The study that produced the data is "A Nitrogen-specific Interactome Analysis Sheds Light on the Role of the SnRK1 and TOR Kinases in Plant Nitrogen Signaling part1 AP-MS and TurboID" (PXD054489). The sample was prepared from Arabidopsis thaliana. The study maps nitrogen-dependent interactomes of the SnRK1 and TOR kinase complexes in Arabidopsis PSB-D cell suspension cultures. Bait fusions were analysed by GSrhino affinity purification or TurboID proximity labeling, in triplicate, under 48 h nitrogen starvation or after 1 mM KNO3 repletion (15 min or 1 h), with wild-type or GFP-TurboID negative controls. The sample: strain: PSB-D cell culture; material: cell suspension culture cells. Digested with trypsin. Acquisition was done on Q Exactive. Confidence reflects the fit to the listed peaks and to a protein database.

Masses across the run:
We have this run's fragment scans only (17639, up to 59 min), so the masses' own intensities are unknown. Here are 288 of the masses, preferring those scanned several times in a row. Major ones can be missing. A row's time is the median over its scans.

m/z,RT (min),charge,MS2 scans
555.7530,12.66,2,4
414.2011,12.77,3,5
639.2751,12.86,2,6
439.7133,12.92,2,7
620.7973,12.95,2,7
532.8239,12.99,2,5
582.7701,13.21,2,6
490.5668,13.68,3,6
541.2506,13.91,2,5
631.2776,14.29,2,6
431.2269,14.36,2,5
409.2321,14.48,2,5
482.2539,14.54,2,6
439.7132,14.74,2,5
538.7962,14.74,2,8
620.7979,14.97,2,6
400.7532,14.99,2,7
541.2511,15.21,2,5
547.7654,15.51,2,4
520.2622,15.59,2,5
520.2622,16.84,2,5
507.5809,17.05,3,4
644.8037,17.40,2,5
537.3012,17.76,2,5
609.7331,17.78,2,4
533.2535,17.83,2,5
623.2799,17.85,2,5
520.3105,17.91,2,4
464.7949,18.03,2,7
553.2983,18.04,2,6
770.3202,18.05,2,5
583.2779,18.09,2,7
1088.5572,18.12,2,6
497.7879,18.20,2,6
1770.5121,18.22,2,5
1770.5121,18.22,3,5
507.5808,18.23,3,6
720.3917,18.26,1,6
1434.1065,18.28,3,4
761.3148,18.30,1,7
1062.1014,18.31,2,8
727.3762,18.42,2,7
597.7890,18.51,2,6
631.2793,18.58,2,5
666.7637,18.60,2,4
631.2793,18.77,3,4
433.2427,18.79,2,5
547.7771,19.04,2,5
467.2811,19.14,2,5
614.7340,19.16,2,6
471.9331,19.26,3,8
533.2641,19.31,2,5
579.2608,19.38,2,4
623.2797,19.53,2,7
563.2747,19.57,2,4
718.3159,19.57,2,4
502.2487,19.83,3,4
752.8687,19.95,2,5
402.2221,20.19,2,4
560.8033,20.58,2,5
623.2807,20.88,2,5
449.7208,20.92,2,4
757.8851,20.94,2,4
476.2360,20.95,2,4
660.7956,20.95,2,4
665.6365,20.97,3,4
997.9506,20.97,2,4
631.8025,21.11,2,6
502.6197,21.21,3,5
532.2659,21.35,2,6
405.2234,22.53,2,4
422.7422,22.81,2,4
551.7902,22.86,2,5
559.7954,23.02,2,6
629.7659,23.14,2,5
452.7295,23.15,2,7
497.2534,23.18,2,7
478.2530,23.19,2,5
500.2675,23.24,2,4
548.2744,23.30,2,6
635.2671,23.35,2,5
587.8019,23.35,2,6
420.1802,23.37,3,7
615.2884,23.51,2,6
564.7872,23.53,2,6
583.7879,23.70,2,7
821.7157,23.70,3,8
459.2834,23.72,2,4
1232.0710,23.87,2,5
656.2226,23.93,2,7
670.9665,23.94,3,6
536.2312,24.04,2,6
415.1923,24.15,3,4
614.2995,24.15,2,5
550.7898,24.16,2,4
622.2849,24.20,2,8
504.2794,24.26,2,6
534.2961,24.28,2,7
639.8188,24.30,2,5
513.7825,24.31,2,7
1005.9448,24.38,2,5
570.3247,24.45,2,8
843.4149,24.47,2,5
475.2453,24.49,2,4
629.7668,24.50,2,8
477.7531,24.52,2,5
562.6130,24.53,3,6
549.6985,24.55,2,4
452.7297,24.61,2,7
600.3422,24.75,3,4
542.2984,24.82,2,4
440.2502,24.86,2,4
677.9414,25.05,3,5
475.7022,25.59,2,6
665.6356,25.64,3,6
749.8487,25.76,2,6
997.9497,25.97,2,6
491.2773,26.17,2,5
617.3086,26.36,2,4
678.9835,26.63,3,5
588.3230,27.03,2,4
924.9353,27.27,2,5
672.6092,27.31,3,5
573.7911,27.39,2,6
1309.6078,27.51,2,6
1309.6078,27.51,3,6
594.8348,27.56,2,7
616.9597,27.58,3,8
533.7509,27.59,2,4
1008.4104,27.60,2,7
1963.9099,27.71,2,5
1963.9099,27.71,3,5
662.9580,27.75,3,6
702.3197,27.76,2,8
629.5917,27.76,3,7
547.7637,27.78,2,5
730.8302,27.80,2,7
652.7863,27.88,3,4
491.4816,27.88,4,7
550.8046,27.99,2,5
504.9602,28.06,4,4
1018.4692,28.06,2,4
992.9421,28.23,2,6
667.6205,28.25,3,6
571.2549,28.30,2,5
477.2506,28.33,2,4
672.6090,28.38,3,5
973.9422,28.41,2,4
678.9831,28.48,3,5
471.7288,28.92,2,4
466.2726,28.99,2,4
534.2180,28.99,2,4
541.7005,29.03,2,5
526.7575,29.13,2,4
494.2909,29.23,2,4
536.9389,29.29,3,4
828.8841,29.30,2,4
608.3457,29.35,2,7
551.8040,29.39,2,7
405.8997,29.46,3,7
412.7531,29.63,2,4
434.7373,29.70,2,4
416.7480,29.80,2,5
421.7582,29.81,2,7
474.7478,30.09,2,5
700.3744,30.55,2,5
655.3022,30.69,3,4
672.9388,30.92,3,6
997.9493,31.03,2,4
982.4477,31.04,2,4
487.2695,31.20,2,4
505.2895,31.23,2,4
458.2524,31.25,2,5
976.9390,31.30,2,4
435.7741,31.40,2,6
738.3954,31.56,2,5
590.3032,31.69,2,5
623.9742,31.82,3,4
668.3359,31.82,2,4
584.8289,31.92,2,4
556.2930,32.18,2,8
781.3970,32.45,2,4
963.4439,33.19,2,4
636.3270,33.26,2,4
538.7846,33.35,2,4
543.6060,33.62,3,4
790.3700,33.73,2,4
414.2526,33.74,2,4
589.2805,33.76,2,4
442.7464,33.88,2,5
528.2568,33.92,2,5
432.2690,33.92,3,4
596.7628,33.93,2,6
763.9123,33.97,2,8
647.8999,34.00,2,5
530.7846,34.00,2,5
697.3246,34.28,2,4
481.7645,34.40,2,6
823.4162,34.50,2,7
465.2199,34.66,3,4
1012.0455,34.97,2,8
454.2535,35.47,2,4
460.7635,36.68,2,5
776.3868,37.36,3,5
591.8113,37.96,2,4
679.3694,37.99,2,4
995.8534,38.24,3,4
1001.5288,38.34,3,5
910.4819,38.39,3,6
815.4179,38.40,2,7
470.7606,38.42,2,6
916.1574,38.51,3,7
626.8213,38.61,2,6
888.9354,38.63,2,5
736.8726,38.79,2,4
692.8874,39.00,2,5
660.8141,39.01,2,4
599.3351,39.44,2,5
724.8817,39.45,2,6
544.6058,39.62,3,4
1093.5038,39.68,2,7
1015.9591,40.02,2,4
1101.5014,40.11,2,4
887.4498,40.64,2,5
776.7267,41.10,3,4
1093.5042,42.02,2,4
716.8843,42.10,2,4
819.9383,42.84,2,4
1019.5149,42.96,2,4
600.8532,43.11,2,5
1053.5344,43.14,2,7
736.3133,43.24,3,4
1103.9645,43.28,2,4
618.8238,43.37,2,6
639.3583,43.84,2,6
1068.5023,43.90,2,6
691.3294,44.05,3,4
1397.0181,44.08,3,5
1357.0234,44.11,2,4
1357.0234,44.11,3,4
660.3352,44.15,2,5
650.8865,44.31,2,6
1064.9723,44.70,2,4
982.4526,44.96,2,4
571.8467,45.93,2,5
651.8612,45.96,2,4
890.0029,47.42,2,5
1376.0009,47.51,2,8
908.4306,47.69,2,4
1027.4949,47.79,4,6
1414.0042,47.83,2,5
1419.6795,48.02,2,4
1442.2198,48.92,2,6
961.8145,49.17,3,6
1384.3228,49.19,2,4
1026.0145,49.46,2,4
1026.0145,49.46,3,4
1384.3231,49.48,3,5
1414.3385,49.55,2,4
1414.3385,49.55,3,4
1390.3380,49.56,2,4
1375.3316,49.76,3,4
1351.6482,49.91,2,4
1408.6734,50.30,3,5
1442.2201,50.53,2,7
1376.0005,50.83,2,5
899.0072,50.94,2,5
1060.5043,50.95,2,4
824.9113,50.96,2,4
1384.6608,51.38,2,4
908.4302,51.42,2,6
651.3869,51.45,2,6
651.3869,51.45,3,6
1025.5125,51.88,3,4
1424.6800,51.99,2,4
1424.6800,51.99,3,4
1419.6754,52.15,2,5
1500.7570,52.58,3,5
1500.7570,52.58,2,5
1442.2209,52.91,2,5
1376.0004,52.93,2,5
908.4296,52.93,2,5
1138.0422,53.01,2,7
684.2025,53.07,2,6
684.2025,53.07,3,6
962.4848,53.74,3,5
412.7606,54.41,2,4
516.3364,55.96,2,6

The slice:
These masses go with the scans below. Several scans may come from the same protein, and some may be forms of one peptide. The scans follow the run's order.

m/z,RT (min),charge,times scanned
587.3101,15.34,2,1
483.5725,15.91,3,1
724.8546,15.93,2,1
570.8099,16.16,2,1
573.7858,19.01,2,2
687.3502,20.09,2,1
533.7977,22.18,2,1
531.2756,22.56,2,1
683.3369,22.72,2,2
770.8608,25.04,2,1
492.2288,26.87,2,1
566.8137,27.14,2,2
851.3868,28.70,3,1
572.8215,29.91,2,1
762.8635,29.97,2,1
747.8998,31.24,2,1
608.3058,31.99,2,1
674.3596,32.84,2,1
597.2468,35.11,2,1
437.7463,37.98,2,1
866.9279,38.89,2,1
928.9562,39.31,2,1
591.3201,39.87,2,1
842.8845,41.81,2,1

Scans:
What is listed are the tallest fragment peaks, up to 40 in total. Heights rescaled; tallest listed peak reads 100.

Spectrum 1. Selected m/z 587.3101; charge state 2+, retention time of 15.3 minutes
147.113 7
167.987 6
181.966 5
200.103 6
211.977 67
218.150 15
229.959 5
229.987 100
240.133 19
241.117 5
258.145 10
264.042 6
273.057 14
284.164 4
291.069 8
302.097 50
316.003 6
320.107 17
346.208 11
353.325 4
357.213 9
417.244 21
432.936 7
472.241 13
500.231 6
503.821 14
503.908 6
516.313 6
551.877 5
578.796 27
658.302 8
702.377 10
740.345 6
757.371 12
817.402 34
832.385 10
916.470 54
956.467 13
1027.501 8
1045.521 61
Matched peaks: 147.113: y1, 218.150: y2, 346.208: y3, 417.244: y4, 516.313: y5, 702.377: y7, 817.402: y8, 916.470: y9, 1045.521: y10, 258.145: b2, 357.213: b3, 472.241: b4, 658.302: b6, 757.371: b7, 956.467: b9, 1027.501: b10, 240.133: b2-H2O, 241.117: b2-NH3, 740.345: b7-NH3, 578.796: precursor-NH3 2+, 200.103: int(AQ), 302.097: int(DDA)
Top candidate: KEVDDAVAQAK
P(correct): 99%
Lower-ranked matches: none in contention
Source protein: Pyruvate dehydrogenase E1 component subunit alpha-2, mitochondrial (IAR4, Q8H1Y0)

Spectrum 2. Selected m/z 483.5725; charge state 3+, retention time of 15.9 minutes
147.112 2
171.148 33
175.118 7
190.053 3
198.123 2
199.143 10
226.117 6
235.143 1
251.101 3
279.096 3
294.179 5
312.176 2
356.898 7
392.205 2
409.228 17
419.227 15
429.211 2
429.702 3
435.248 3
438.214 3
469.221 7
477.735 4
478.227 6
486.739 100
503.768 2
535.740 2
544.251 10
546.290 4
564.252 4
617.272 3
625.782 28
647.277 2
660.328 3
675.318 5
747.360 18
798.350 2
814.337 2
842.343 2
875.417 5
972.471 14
Matched peaks: 175.118: y1, 312.176: y2, 409.228: y3, 546.290: y4, 660.328: y5, 747.360: y6, 875.417: y7, 438.214: y7 2+, 972.471: y8, 486.739: y8 2+, 544.251: y9 2+, 625.782: y10 2+, 675.318: y11 2+, 199.143: b2, 392.205: y3-NH3, 429.211: y7-H2O 2+, 429.702: y7-NH3 2+, 477.735: y8-H2O 2+, 478.227: y8-NH3 2+, 535.740: y9-NH3 2+, 617.272: y10-NH3 2+, 171.148: a2, 198.123: int(PQ-CO), 226.117: int(PQ), 251.101: int(YD-CO), 279.096: int(YD), 564.252: int(PQSNH)
Top candidate: VVYDPQSNHPHR
P(correct): 99%
Lower-ranked matches: none in contention
Source protein: Decapping 5-like protein (DCP5-L, Q9FH77)

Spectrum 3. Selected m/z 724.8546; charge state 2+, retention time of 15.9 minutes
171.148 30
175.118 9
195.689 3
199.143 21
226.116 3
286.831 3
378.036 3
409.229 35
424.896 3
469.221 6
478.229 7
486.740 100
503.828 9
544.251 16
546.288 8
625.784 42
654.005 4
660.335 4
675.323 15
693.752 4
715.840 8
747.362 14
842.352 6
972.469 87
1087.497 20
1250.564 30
The same neutral mass as scan 2, in a different charge state and at about the same time. The peaks in common include that scan's y4, y5, y6, y8, y8 2+, y9 2+, y10 2+ and y11 2+.
Matched peaks: 175.118: y1, 409.229: y3, 546.288: y4, 660.335: y5, 747.362: y6, 972.469: y8, 486.740: y8 2+, 1087.497: y9, 544.251: y9 2+, 1250.564: y10, 625.784: y10 2+, 675.323: y11 2+, 199.143: b2, 478.229: y8-NH3 2+, 171.148: a2, 715.840: precursor-H2O 2+, 226.116: int(PQ)
Top candidate: VVYDPQSNHPHR
P(correct): 99%
Lower-ranked matches: none in contention
Source protein: Decapping 5-like protein (DCP5-L, Q9FH77)

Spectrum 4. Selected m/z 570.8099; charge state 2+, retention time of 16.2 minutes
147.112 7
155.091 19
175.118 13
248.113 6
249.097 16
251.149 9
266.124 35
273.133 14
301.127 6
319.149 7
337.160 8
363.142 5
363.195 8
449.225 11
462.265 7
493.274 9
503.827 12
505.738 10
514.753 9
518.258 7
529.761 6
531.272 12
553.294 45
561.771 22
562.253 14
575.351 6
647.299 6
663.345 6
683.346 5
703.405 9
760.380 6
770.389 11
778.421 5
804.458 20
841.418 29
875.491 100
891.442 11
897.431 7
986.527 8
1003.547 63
Matched peaks: 175.118: y1, 363.195: y3, 462.265: y4, 575.351: y5, 703.405: y6, 804.458: y7, 875.491: y8, 1003.547: y9, 266.124: b2, 337.160: b3, 778.421: b7, 986.527: y9-NH3, 493.274: y9-H2O 2+, 248.113: b2-H2O, 249.097: b2-NH3, 319.149: b3-H2O
Top candidate: HQATQIVSTR
P(correct): 99%
Lower-ranked matches: none in contention
Source protein: FT-interacting protein 4 (FTIP4, Q9C8H3)

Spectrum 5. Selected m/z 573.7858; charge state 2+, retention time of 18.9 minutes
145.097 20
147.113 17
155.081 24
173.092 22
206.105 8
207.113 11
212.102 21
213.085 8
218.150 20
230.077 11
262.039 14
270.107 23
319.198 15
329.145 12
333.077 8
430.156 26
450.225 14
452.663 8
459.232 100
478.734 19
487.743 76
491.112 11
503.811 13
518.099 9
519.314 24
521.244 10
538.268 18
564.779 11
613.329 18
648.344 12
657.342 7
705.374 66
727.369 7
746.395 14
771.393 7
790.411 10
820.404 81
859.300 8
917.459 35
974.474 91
Matched peaks: 147.113: y1, 218.150: y2, 319.198: y3, 519.314: y5, 705.374: y7, 820.404: y8, 917.459: y9, 459.232: y9 2+, 974.474: y10, 487.743: y10 2+, 538.268: y11 2+, 173.092: b2, 450.225: y9-H2O 2+, 478.734: y10-H2O 2+, 155.081: b2-H2O, 212.102: b3-H2O, 145.097: a2, 564.779: precursor-H2O 2+, 213.085: int(PD), 270.107: int(GPD)
Top candidate: ATGPDGESLTAK
P(correct): 99%
Lower-ranked matches: none in contention
Source protein: Phenylalanine ammonia-lyase 2 (PAL2, P45724)

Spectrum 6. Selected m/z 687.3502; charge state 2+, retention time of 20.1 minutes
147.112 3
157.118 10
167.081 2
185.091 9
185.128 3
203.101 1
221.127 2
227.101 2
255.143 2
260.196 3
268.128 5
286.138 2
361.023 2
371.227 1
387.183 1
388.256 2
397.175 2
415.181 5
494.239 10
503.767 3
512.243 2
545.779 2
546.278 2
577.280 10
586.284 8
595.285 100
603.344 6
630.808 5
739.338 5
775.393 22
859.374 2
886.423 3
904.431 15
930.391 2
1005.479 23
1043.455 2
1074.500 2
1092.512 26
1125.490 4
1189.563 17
Matched peaks: 147.112: y1, 260.196: y2, 388.256: y3, 603.344: y5, 775.393: y7, 904.431: y8, 1005.479: y9, 1092.512: y10, 1189.563: y11, 595.285: y11 2+, 630.808: y12 2+, 185.128: b2, 371.227: y3-NH3, 886.423: y8-H2O, 494.239: y9-H2O 2+, 1074.500: y10-H2O, 586.284: y11-H2O 2+, 167.081: int(PS-H2O), 185.091: int(PS), 268.128: int(PST-H2O), 286.138: int(PST), 415.181: int(PSTE)
Top candidate: LAPSTEGDSQQLK
P(correct): 99%
Lower-ranked matches: none in contention
Source protein: RING-type domain-containing protein (AN1_LOCUS13791, A0A654FBU8)

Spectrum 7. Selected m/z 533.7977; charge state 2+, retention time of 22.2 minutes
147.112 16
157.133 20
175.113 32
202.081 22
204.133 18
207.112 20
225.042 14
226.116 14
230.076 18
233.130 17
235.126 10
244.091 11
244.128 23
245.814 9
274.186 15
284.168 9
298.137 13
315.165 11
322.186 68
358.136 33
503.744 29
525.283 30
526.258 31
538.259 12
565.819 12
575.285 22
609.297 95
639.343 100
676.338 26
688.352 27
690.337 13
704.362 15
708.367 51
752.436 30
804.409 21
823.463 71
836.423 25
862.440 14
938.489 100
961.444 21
Matched peaks: 526.258: y4, 639.343: y5, 823.463: y7, 938.489: y8, 244.128: b2, 315.165: b3, 226.116: b2-H2O, 298.137: b3-NH3, 525.283: precursor-NH3 2+
Top candidate: KDAIITSYR
P(correct): 99%
Lower-ranked matches: none in contention
Source protein: Pyruvate dehydrogenase E1 component subunit alpha-2, mitochondrial (IAR4, Q8H1Y0)

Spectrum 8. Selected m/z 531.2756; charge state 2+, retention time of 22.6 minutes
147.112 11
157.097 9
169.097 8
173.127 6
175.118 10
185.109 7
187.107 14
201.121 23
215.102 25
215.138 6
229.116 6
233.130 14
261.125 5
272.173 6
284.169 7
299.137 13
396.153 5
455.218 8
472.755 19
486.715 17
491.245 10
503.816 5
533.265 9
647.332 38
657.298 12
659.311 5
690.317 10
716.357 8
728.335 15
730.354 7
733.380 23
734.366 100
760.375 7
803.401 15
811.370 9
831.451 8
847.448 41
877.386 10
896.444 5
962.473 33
Matched peaks: 147.112: y1, 491.245: y4, 647.332: y6, 734.366: y7, 847.448: y8, 962.473: y9, 215.102: b2, 716.357: y7-H2O, 187.107: a2, 157.097: int(GV), 173.127: int(IS-CO), 201.121: int(IS), 229.116: int(DI)
Top candidate: VDISGVNTEK
P(correct): 99%
Lower-ranked matches: none in contention
Source protein: a variant or close relative of Large ribosomal subunit protein eL6x (RPL6C, Q9C9C5)

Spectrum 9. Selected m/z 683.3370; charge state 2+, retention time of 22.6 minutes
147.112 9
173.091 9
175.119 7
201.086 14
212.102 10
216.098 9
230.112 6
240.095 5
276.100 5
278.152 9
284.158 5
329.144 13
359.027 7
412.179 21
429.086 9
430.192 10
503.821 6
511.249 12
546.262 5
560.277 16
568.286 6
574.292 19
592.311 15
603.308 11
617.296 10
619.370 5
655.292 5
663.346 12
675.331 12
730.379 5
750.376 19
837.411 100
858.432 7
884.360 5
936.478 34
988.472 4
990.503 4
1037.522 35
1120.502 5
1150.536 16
Matched peaks: 147.112: y1, 278.152: y2, 592.311: y6, 663.346: y7, 750.376: y8, 837.411: y9, 936.478: y10, 1037.522: y11, 201.086: b2, 329.144: b3, 430.192: b4, 412.179: b4-H2O, 511.249: b5-H2O, 173.091: a2, 212.102: int(QT-H2O), 216.098: int(SAG), 230.112: int(QT)
Top candidate: AEQTVSSAGSAVMK
P(correct): 99%
Lower-ranked matches: none in contention
Source protein: Binding partner of ACD11 1 (BPA1, Q9LFD5)

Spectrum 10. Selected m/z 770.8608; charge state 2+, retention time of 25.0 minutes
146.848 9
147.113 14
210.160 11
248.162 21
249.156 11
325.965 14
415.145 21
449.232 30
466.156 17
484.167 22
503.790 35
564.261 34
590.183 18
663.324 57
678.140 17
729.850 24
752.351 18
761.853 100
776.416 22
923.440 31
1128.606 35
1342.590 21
Matched peaks: 147.113: y1, 248.162: y2, 449.232: y4, 564.261: y5, 663.324: y6, 776.416: y7, 923.440: y8, 415.145: b4-NH3, 761.853: precursor-H2O 2+
Top candidate: QSDTSVM[Oxidation]IVDNSTK
P(correct): 99%
Lower-ranked matches: none in contention
Source protein: a variant or close relative of RING-type domain-containing protein (AN1_LOCUS13791, A0A654FBU8)

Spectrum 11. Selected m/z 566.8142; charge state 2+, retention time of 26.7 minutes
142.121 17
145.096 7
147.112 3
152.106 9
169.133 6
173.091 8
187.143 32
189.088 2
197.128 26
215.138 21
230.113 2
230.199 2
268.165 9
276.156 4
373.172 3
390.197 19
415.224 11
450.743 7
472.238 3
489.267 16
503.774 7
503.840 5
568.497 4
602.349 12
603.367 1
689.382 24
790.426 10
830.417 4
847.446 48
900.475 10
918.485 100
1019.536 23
Matched peaks: 147.112: y1, 276.156: y2, 390.197: y3, 489.267: y4, 602.349: y5, 689.382: y6, 790.426: y7, 847.446: y8, 918.485: y9, 1019.536: y10, 215.138: b2, 373.172: y3-NH3, 472.238: y4-NH3, 830.417: y8-NH3, 415.224: y8-H2O 2+, 900.475: y9-H2O, 450.743: y9-H2O 2+, 197.128: b2-H2O, 268.165: b3-H2O, 187.143: a2, 145.096: int(TA-CO), 173.091: int(TA), 189.088: int(TS), 230.113: int(TAG)
Top candidate: LTAGTSLVNEK
P(correct): 99%
Lower-ranked matches: none in contention
Source protein: Binding partner of ACD11 1 (BPA1, Q9LFD5)

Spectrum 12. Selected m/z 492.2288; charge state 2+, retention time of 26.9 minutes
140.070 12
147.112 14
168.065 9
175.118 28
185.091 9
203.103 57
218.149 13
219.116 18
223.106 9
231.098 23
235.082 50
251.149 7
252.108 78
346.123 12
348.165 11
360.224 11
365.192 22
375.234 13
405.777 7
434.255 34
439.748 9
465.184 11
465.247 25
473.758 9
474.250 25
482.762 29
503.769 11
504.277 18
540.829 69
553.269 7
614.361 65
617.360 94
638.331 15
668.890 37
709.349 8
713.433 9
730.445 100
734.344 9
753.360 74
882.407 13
Matched peaks: 147.112: y1, 218.149: y2, 360.224: y4, 638.331: y6, 753.360: y7, 882.407: y8, 231.098: b2, 346.123: b3, 203.103: a2
Top candidate: TEDFMAAAK
P(correct): 99%
Lower-ranked matches: none in contention
Source protein: 3-isopropylmalate dehydratase large subunit, chloroplastic (IIL1, Q94AR8)
Likely interfering peptide: NHLIESLR/2 at m/z 491.28, with 175.118: y1, 252.108: b2, 365.192: b3, 375.234: y3, 504.277: y4, 617.360: y5, 730.445: y6

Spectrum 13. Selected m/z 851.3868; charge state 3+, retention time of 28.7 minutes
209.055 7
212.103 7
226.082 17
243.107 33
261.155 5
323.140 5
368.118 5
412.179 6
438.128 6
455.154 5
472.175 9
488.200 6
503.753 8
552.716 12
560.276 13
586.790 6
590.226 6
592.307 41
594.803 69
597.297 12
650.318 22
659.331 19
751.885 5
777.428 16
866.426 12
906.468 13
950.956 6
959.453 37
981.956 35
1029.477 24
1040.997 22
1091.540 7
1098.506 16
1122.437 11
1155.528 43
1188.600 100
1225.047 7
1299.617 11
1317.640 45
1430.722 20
Matched peaks: 261.155: y2, 592.307: y5, 777.428: y7, 906.468: y8, 1091.540: y10, 1188.600: y11, 594.803: y11 2+, 1317.640: y12, 659.331: y12 2+, 1430.722: y13, 866.426: y16 2+, 959.453: y18 2+, 1040.997: y19 2+, 1098.506: y20 2+, 1155.528: y21 2+, 243.107: b2, 472.175: b4, 1122.437: b10, 1299.617: y12-H2O, 650.318: y12-H2O 2+, 950.956: y18-NH3 2+, 226.082: b2-NH3, 455.154: b4-NH3, 212.103: int(PN), 412.179: int(EPNA), 597.297: int(PNAEGK)
Top candidate: NQNDYGEETAIEPNAEGKPAYNK
P(correct): 99%
Lower-ranked matches: none in contention
Source protein: Decapping 5-like protein (DCP5-L, Q9FH77)

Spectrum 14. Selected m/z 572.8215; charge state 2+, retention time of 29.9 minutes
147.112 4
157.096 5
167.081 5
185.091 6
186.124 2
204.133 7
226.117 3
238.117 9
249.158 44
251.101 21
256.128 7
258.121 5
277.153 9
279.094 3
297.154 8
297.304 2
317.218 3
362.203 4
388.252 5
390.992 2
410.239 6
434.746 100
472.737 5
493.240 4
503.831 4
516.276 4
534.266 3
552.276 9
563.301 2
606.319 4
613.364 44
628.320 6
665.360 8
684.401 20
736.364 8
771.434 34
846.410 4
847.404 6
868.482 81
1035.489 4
Matched peaks: 147.112: y1, 204.133: y2, 317.218: y3, 388.252: y4, 613.364: y6, 684.401: y7, 771.434: y8, 868.482: y9, 434.746: y9 2+, 516.276: y10 2+, 277.153: b2, 186.124: y2-H2O, 249.158: a2, 157.096: int(PS-CO), 167.081: int(PS-H2O), 185.091: int(PS), 226.117: int(PQ), 238.117: int(PSA-H2O), 256.128: int(PSA), 297.154: int(APQ), 410.239: int(PQAI), 552.276: int(PSAPQA)
Top candidate: IYPSAPQAIGK
P(correct): 99%
Lower-ranked matches: none in contention
Source protein: Decapping 5-like protein (DCP5-L, Q9FH77)

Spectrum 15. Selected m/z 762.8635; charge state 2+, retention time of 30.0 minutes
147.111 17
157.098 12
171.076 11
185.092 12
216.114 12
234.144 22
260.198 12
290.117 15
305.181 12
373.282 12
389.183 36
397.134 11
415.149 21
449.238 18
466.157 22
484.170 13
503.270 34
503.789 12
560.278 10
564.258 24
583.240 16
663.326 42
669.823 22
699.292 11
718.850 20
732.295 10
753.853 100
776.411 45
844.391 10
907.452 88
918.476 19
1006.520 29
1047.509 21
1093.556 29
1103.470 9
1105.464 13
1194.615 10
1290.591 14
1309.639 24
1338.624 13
Against scan 10, the neutral mass is about 15.99 Da lighter. The peaks in common include that scan's y1, y4, y5, y6 and y7. Moved by the same mass: that scan's y8 to 907.452.
Matched peaks: 147.111: y1, 449.238: y4, 564.258: y5, 663.326: y6, 776.411: y7, 907.452: y8, 1006.520: y9, 1093.556: y10, 1194.615: y11, 1309.639: y12, 415.149: b4-NH3, 732.295: b7-NH3, 844.391: b8-H2O, 753.853: precursor-H2O 2+
Top candidate: QSDTSVMIVDNSTK
P(correct): 99%
Lower-ranked matches: none in contention
Source protein: a variant or close relative of RING-type domain-containing protein (AN1_LOCUS13791, A0A654FBU8)

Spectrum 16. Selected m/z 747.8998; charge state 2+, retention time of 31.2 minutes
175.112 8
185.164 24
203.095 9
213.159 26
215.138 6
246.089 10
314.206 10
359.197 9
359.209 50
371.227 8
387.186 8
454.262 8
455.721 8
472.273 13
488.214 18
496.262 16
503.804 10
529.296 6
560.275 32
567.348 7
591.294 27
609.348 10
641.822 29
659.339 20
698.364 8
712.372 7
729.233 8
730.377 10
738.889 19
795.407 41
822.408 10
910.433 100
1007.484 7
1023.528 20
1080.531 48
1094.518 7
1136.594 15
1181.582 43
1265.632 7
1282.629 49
Matched peaks: 359.209: y3, 496.262: y4, 609.348: y5, 795.407: y7, 910.433: y8, 455.721: y8 2+, 1023.528: y9, 1080.531: y10, 1181.582: y11, 591.294: y11 2+, 1282.629: y12, 641.822: y12 2+, 698.364: y13 2+, 213.159: b2, 314.206: b3, 472.273: b5, 1136.594: b11, 1265.632: y12-NH3, 454.262: b5-H2O, 567.348: b6-H2O, 185.164: a2, 738.889: precursor-H2O 2+, 215.138: int(LT), 387.186: int(TGIN[Deamidated])
Top candidate: VLTTGIN[Deamidated]GELHPSR
P(correct): 99%
Lower-ranked matches: none in contention
Source protein: Phenylalanine ammonia-lyase 2 (PAL2, P45724)

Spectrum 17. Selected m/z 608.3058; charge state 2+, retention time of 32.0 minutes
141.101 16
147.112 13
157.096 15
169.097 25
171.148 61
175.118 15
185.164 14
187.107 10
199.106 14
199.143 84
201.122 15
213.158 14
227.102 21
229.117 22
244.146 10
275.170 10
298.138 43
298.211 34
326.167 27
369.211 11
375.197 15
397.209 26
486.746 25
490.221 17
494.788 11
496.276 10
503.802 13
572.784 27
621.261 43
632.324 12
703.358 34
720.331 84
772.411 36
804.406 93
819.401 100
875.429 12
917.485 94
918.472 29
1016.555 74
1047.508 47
Matched peaks: 175.118: y1, 375.197: y3, 490.221: y4, 621.261: y5, 720.331: y6, 819.401: y7, 918.472: y8, 1047.508: y9, 572.784: y10 2+, 169.097: b2, 298.138: b3, 397.209: b4, 496.276: b5, 141.101: a2, 369.211: a4, 326.167: int(PEV)
Top candidate: APEVVVMDEAR
P(correct): 99%
Lower-ranked matches: none in contention
Source protein: hypothetical protein (AT9943_LOCUS10765, A0A7G2EHR6)
Likely interfering peptide: VVVLTAEEVQK/2 at m/z 607.85, with 147.112: y1, 199.143: b2, 275.170: y2, 298.211: b3, 632.324: y5, 703.358: y6, 804.406: y7, 917.485: y8, 1016.555: y9

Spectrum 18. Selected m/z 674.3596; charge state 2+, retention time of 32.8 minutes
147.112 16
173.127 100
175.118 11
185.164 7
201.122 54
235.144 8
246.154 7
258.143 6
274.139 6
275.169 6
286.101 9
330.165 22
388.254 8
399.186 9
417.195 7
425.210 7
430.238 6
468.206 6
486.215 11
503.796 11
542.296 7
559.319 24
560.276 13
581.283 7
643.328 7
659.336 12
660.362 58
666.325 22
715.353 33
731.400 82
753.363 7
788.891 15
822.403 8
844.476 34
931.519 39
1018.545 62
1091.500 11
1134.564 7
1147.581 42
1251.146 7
Matched peaks: 147.112: y1, 275.169: y2, 388.254: y3, 559.319: y5, 660.362: y6, 731.400: y7, 844.476: y8, 931.519: y9, 1018.545: y10, 1147.581: y11, 201.122: b2, 330.165: b3, 417.195: b4, 258.143: y2-NH3, 399.186: b4-H2O, 486.215: b5-H2O, 173.127: a2
Top candidate: SLESSLATGNLQK
P(correct): 99%
Lower-ranked matches: none in contention
Source protein: ESCRT-related protein CHMP1B (CHMP1B, Q9SSM4)

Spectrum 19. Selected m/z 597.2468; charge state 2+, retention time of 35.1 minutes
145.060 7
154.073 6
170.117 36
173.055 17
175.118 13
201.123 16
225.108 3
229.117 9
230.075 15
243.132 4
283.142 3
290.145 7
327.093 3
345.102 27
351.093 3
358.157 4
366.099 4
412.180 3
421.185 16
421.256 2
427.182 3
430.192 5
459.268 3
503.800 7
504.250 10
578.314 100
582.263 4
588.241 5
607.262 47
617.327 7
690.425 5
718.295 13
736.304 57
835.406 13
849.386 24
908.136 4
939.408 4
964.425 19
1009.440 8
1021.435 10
Matched peaks: 175.118: y1, 290.145: y2, 421.185: y3, 607.262: y4, 736.304: y5, 849.386: y6, 964.425: y7, 1021.435: y8, 173.055: b2, 230.075: b3, 345.102: b4, 718.295: y5-H2O, 327.093: b4-H2O, 145.060: a2, 588.241: precursor-H2O 2+, 201.123: int(DL-CO), 229.117: int(DL), 243.132: int(LE), 358.157: int(DLE)
Top candidate: DGGDLEWMDR
P(correct): 99%
Lower-ranked matches: none in contention
Source protein: RING-type domain-containing protein (AN1_LOCUS13791, A0A654FBU8)

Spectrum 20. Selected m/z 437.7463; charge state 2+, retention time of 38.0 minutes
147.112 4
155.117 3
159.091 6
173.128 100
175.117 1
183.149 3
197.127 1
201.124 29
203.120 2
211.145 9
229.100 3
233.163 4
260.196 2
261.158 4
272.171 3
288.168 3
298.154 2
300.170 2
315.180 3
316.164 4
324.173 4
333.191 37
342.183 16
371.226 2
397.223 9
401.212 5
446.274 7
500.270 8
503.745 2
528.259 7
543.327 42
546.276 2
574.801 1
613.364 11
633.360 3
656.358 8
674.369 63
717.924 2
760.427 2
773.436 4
Matched peaks: 147.112: y1, 333.191: y2, 446.274: y3, 543.327: y4, 272.171: y4 2+, 674.369: y5, 773.436: y6, 201.124: b2, 315.180: y2-H2O, 316.164: y2-NH3, 173.128: a2, 183.149: int(PL-CO), 211.145: int(PL), 229.100: int(MP), 300.170: int(LW), 342.183: int(MPL), 397.223: int(PLW), 528.259: int(MPLW), 159.091: imm. W
Top candidate: TVMPLWK
P(correct): 99%
Lower-ranked matches: none in contention
Source protein: RING-type domain-containing protein (AN1_LOCUS13791, A0A654FBU8)

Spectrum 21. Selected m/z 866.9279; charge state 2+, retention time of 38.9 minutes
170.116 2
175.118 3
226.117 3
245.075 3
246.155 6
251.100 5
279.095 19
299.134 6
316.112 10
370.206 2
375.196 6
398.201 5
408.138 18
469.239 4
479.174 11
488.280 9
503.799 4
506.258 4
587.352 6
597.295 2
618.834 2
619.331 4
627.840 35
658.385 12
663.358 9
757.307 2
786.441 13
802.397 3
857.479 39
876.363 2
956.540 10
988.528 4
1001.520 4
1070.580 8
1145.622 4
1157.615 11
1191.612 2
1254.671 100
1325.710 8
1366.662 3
Matched peaks: none
Top candidate: not identified

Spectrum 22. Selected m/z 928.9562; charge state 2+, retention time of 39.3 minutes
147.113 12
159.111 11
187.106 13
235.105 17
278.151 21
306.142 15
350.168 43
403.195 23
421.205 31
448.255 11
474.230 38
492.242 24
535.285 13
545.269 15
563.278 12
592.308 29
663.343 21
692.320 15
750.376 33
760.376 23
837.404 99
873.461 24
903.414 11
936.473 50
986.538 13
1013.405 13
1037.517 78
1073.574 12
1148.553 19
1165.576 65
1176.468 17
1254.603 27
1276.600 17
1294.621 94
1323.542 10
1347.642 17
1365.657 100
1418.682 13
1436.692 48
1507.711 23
Relative to scan 9, the neutral mass is about 491.24 Da heavier. Shared peaks include that scan's y1, y2, y6, y7, y8, y9, y10 and y11. Moved by the same mass: that scan's b2 to 692.320 (b7 here).
Matched peaks: 147.113: y1, 278.151: y2, 448.255: y4, 535.285: y5, 592.308: y6, 663.343: y7, 750.376: y8, 837.404: y9, 936.473: y10, 1037.517: y11, 1165.576: y12, 1294.621: y13, 1365.657: y14, 1436.692: y15, 187.106: b2, 350.168: b3, 421.205: b4, 492.242: b5, 563.278: b6, 692.320: b7, 1148.553: y12-NH3, 1276.600: y13-H2O, 1347.642: y14-H2O, 1418.682: y15-H2O, 403.195: b4-H2O, 474.230: b5-H2O, 545.269: b6-H2O, 903.414: b9-H2O, 159.111: a2, 235.105: int(YA), 306.142: int(YAA)
Top candidate: SVYAAAEQTVSSAGSAVMK
P(correct): 99%
Lower-ranked matches: none in contention
Source protein: Binding partner of ACD11 1 (BPA1, Q9LFD5)

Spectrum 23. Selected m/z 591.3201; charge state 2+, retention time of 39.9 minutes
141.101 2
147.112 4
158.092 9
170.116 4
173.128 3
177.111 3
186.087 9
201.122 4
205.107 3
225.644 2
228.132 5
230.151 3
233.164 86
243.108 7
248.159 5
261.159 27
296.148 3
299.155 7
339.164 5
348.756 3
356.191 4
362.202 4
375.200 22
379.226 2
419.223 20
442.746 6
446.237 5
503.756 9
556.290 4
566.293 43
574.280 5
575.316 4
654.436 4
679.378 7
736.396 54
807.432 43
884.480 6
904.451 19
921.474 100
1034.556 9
Matched peaks: 147.112: y1, 248.159: y2, 362.202: y3, 419.223: y4, 566.293: y5, 679.378: y6, 736.396: y7, 807.432: y8, 921.474: y9, 1034.556: y10, 261.159: b2, 375.200: b3, 446.237: b4, 230.151: y2-H2O, 904.451: y9-NH3, 233.164: a2, 158.092: int(NA-CO), 186.087: int(NA), 228.132: int(LN), 243.108: int(NAG), 356.191: int(LNAG)
Top candidate: FLNAGIFGNTK
P(correct): 99%
Lower-ranked matches: none in contention
Source protein: Phenylalanine ammonia-lyase 2 (PAL2, P45724)

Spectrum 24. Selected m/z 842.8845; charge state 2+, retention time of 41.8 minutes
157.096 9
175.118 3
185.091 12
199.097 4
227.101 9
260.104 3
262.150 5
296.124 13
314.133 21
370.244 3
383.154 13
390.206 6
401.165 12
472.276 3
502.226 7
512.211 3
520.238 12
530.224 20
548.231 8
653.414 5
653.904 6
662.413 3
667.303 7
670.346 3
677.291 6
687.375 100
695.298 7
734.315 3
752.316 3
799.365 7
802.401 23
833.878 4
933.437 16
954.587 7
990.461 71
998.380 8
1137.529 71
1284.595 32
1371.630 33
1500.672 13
Matched peaks: 175.118: y1, 262.150: y2, 390.206: y3, 687.375: y6, 802.401: y7, 933.437: y8, 990.461: y9, 1137.529: y10, 1284.595: y11, 1371.630: y12, 1500.672: y13, 799.365: y14 2+, 185.091: b2, 314.133: b3, 401.165: b4, 548.231: b5, 695.298: b6, 752.316: b7, 998.380: b9, 670.346: y6-NH3, 296.124: b3-H2O, 383.154: b4-H2O, 530.224: b5-H2O, 677.291: b6-H2O, 734.315: b7-H2O, 157.096: a2, 520.238: a5, 667.303: a6, 833.878: precursor-H2O 2+, 227.101: int(PE)
Top candidate: SPESFFGMDPSLQSR
P(correct): 99%
Lower-ranked matches: none in contention
Source protein: a variant or close relative of Decapping 5-like protein (DCP5-L, Q9FH77)

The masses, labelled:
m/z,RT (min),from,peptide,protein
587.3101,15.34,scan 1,KEVDDAVAQAK,IAR4
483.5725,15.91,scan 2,VVYDPQSNHPHR,DCP5-L
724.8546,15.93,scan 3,VVYDPQSNHPHR,DCP5-L
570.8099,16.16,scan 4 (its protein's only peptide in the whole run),HQATQIVSTR,FTIP4 (rests on one peptide)
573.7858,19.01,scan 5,ATGPDGESLTAK,PAL2
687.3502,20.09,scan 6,LAPSTEGDSQQLK,RING-type domain-containing protein (A0A654FBU8)
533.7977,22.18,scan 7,KDAIITSYR,IAR4
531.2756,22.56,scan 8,VDISGVNTEK,a variant or close relative of RPL6C
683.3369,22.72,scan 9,AEQTVSSAGSAVMK,BPA1
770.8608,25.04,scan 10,QSDTSVM[Oxidation]IVDNSTK,a variant or close relative of RING-type domain-containing protein (A0A654FBU8)
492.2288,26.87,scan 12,TEDFMAAAK,IIL1
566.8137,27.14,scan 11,LTAGTSLVNEK,BPA1
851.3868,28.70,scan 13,NQNDYGEETAIEPNAEGKPAYNK,DCP5-L
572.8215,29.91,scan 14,IYPSAPQAIGK,DCP5-L
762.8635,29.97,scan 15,QSDTSVMIVDNSTK,a variant or close relative of RING-type domain-containing protein (A0A654FBU8)
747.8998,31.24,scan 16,VLTTGIN[Deamidated]GELHPSR,PAL2
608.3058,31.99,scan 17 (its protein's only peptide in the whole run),APEVVVMDEAR,hypothetical protein (A0A7G2EHR6) (rests on one peptide)
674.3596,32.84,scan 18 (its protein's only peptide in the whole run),SLESSLATGNLQK,CHMP1B (rests on one peptide)
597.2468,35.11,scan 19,DGGDLEWMDR,RING-type domain-containing protein (A0A654FBU8)
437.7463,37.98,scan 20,TVMPLWK,RING-type domain-containing protein (A0A654FBU8)
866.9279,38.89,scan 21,not assigned,-
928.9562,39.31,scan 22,SVYAAAEQTVSSAGSAVMK,BPA1
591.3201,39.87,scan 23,FLNAGIFGNTK,PAL2
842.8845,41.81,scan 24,SPESFFGMDPSLQSR,a variant or close relative of DCP5-L

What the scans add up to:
- Scans 1 and 7: 2 peptides of Pyruvate dehydrogenase E1 component subunit alpha-2, mitochondrial (IAR4, Q8H1Y0). These scans cover residues 113-121 and 347-357 of its 393 residues.
- Scans 2, 3, 13, 14 and 24: 4 peptides of Decapping 5-like protein (DCP5-L, Q9FH77) or of its close relatives.
- Scans 5, 16 and 23: 3 peptides of Phenylalanine ammonia-lyase 2 (PAL2, P45724). These scans cover residues 136-146, 225-236 and 548-561 of its 717 residues.
- Scans 6, 10, 15, 19 and 20: 4 peptides of RING-type domain-containing protein (AN1_LOCUS13791, A0A654FBU8) or of its close relatives.
- Scans 9, 11 and 22: 3 peptides of Binding partner of ACD11 1 (BPA1, Q9LFD5). These scans cover residues 152-162 and 178-196 of its 259 residues.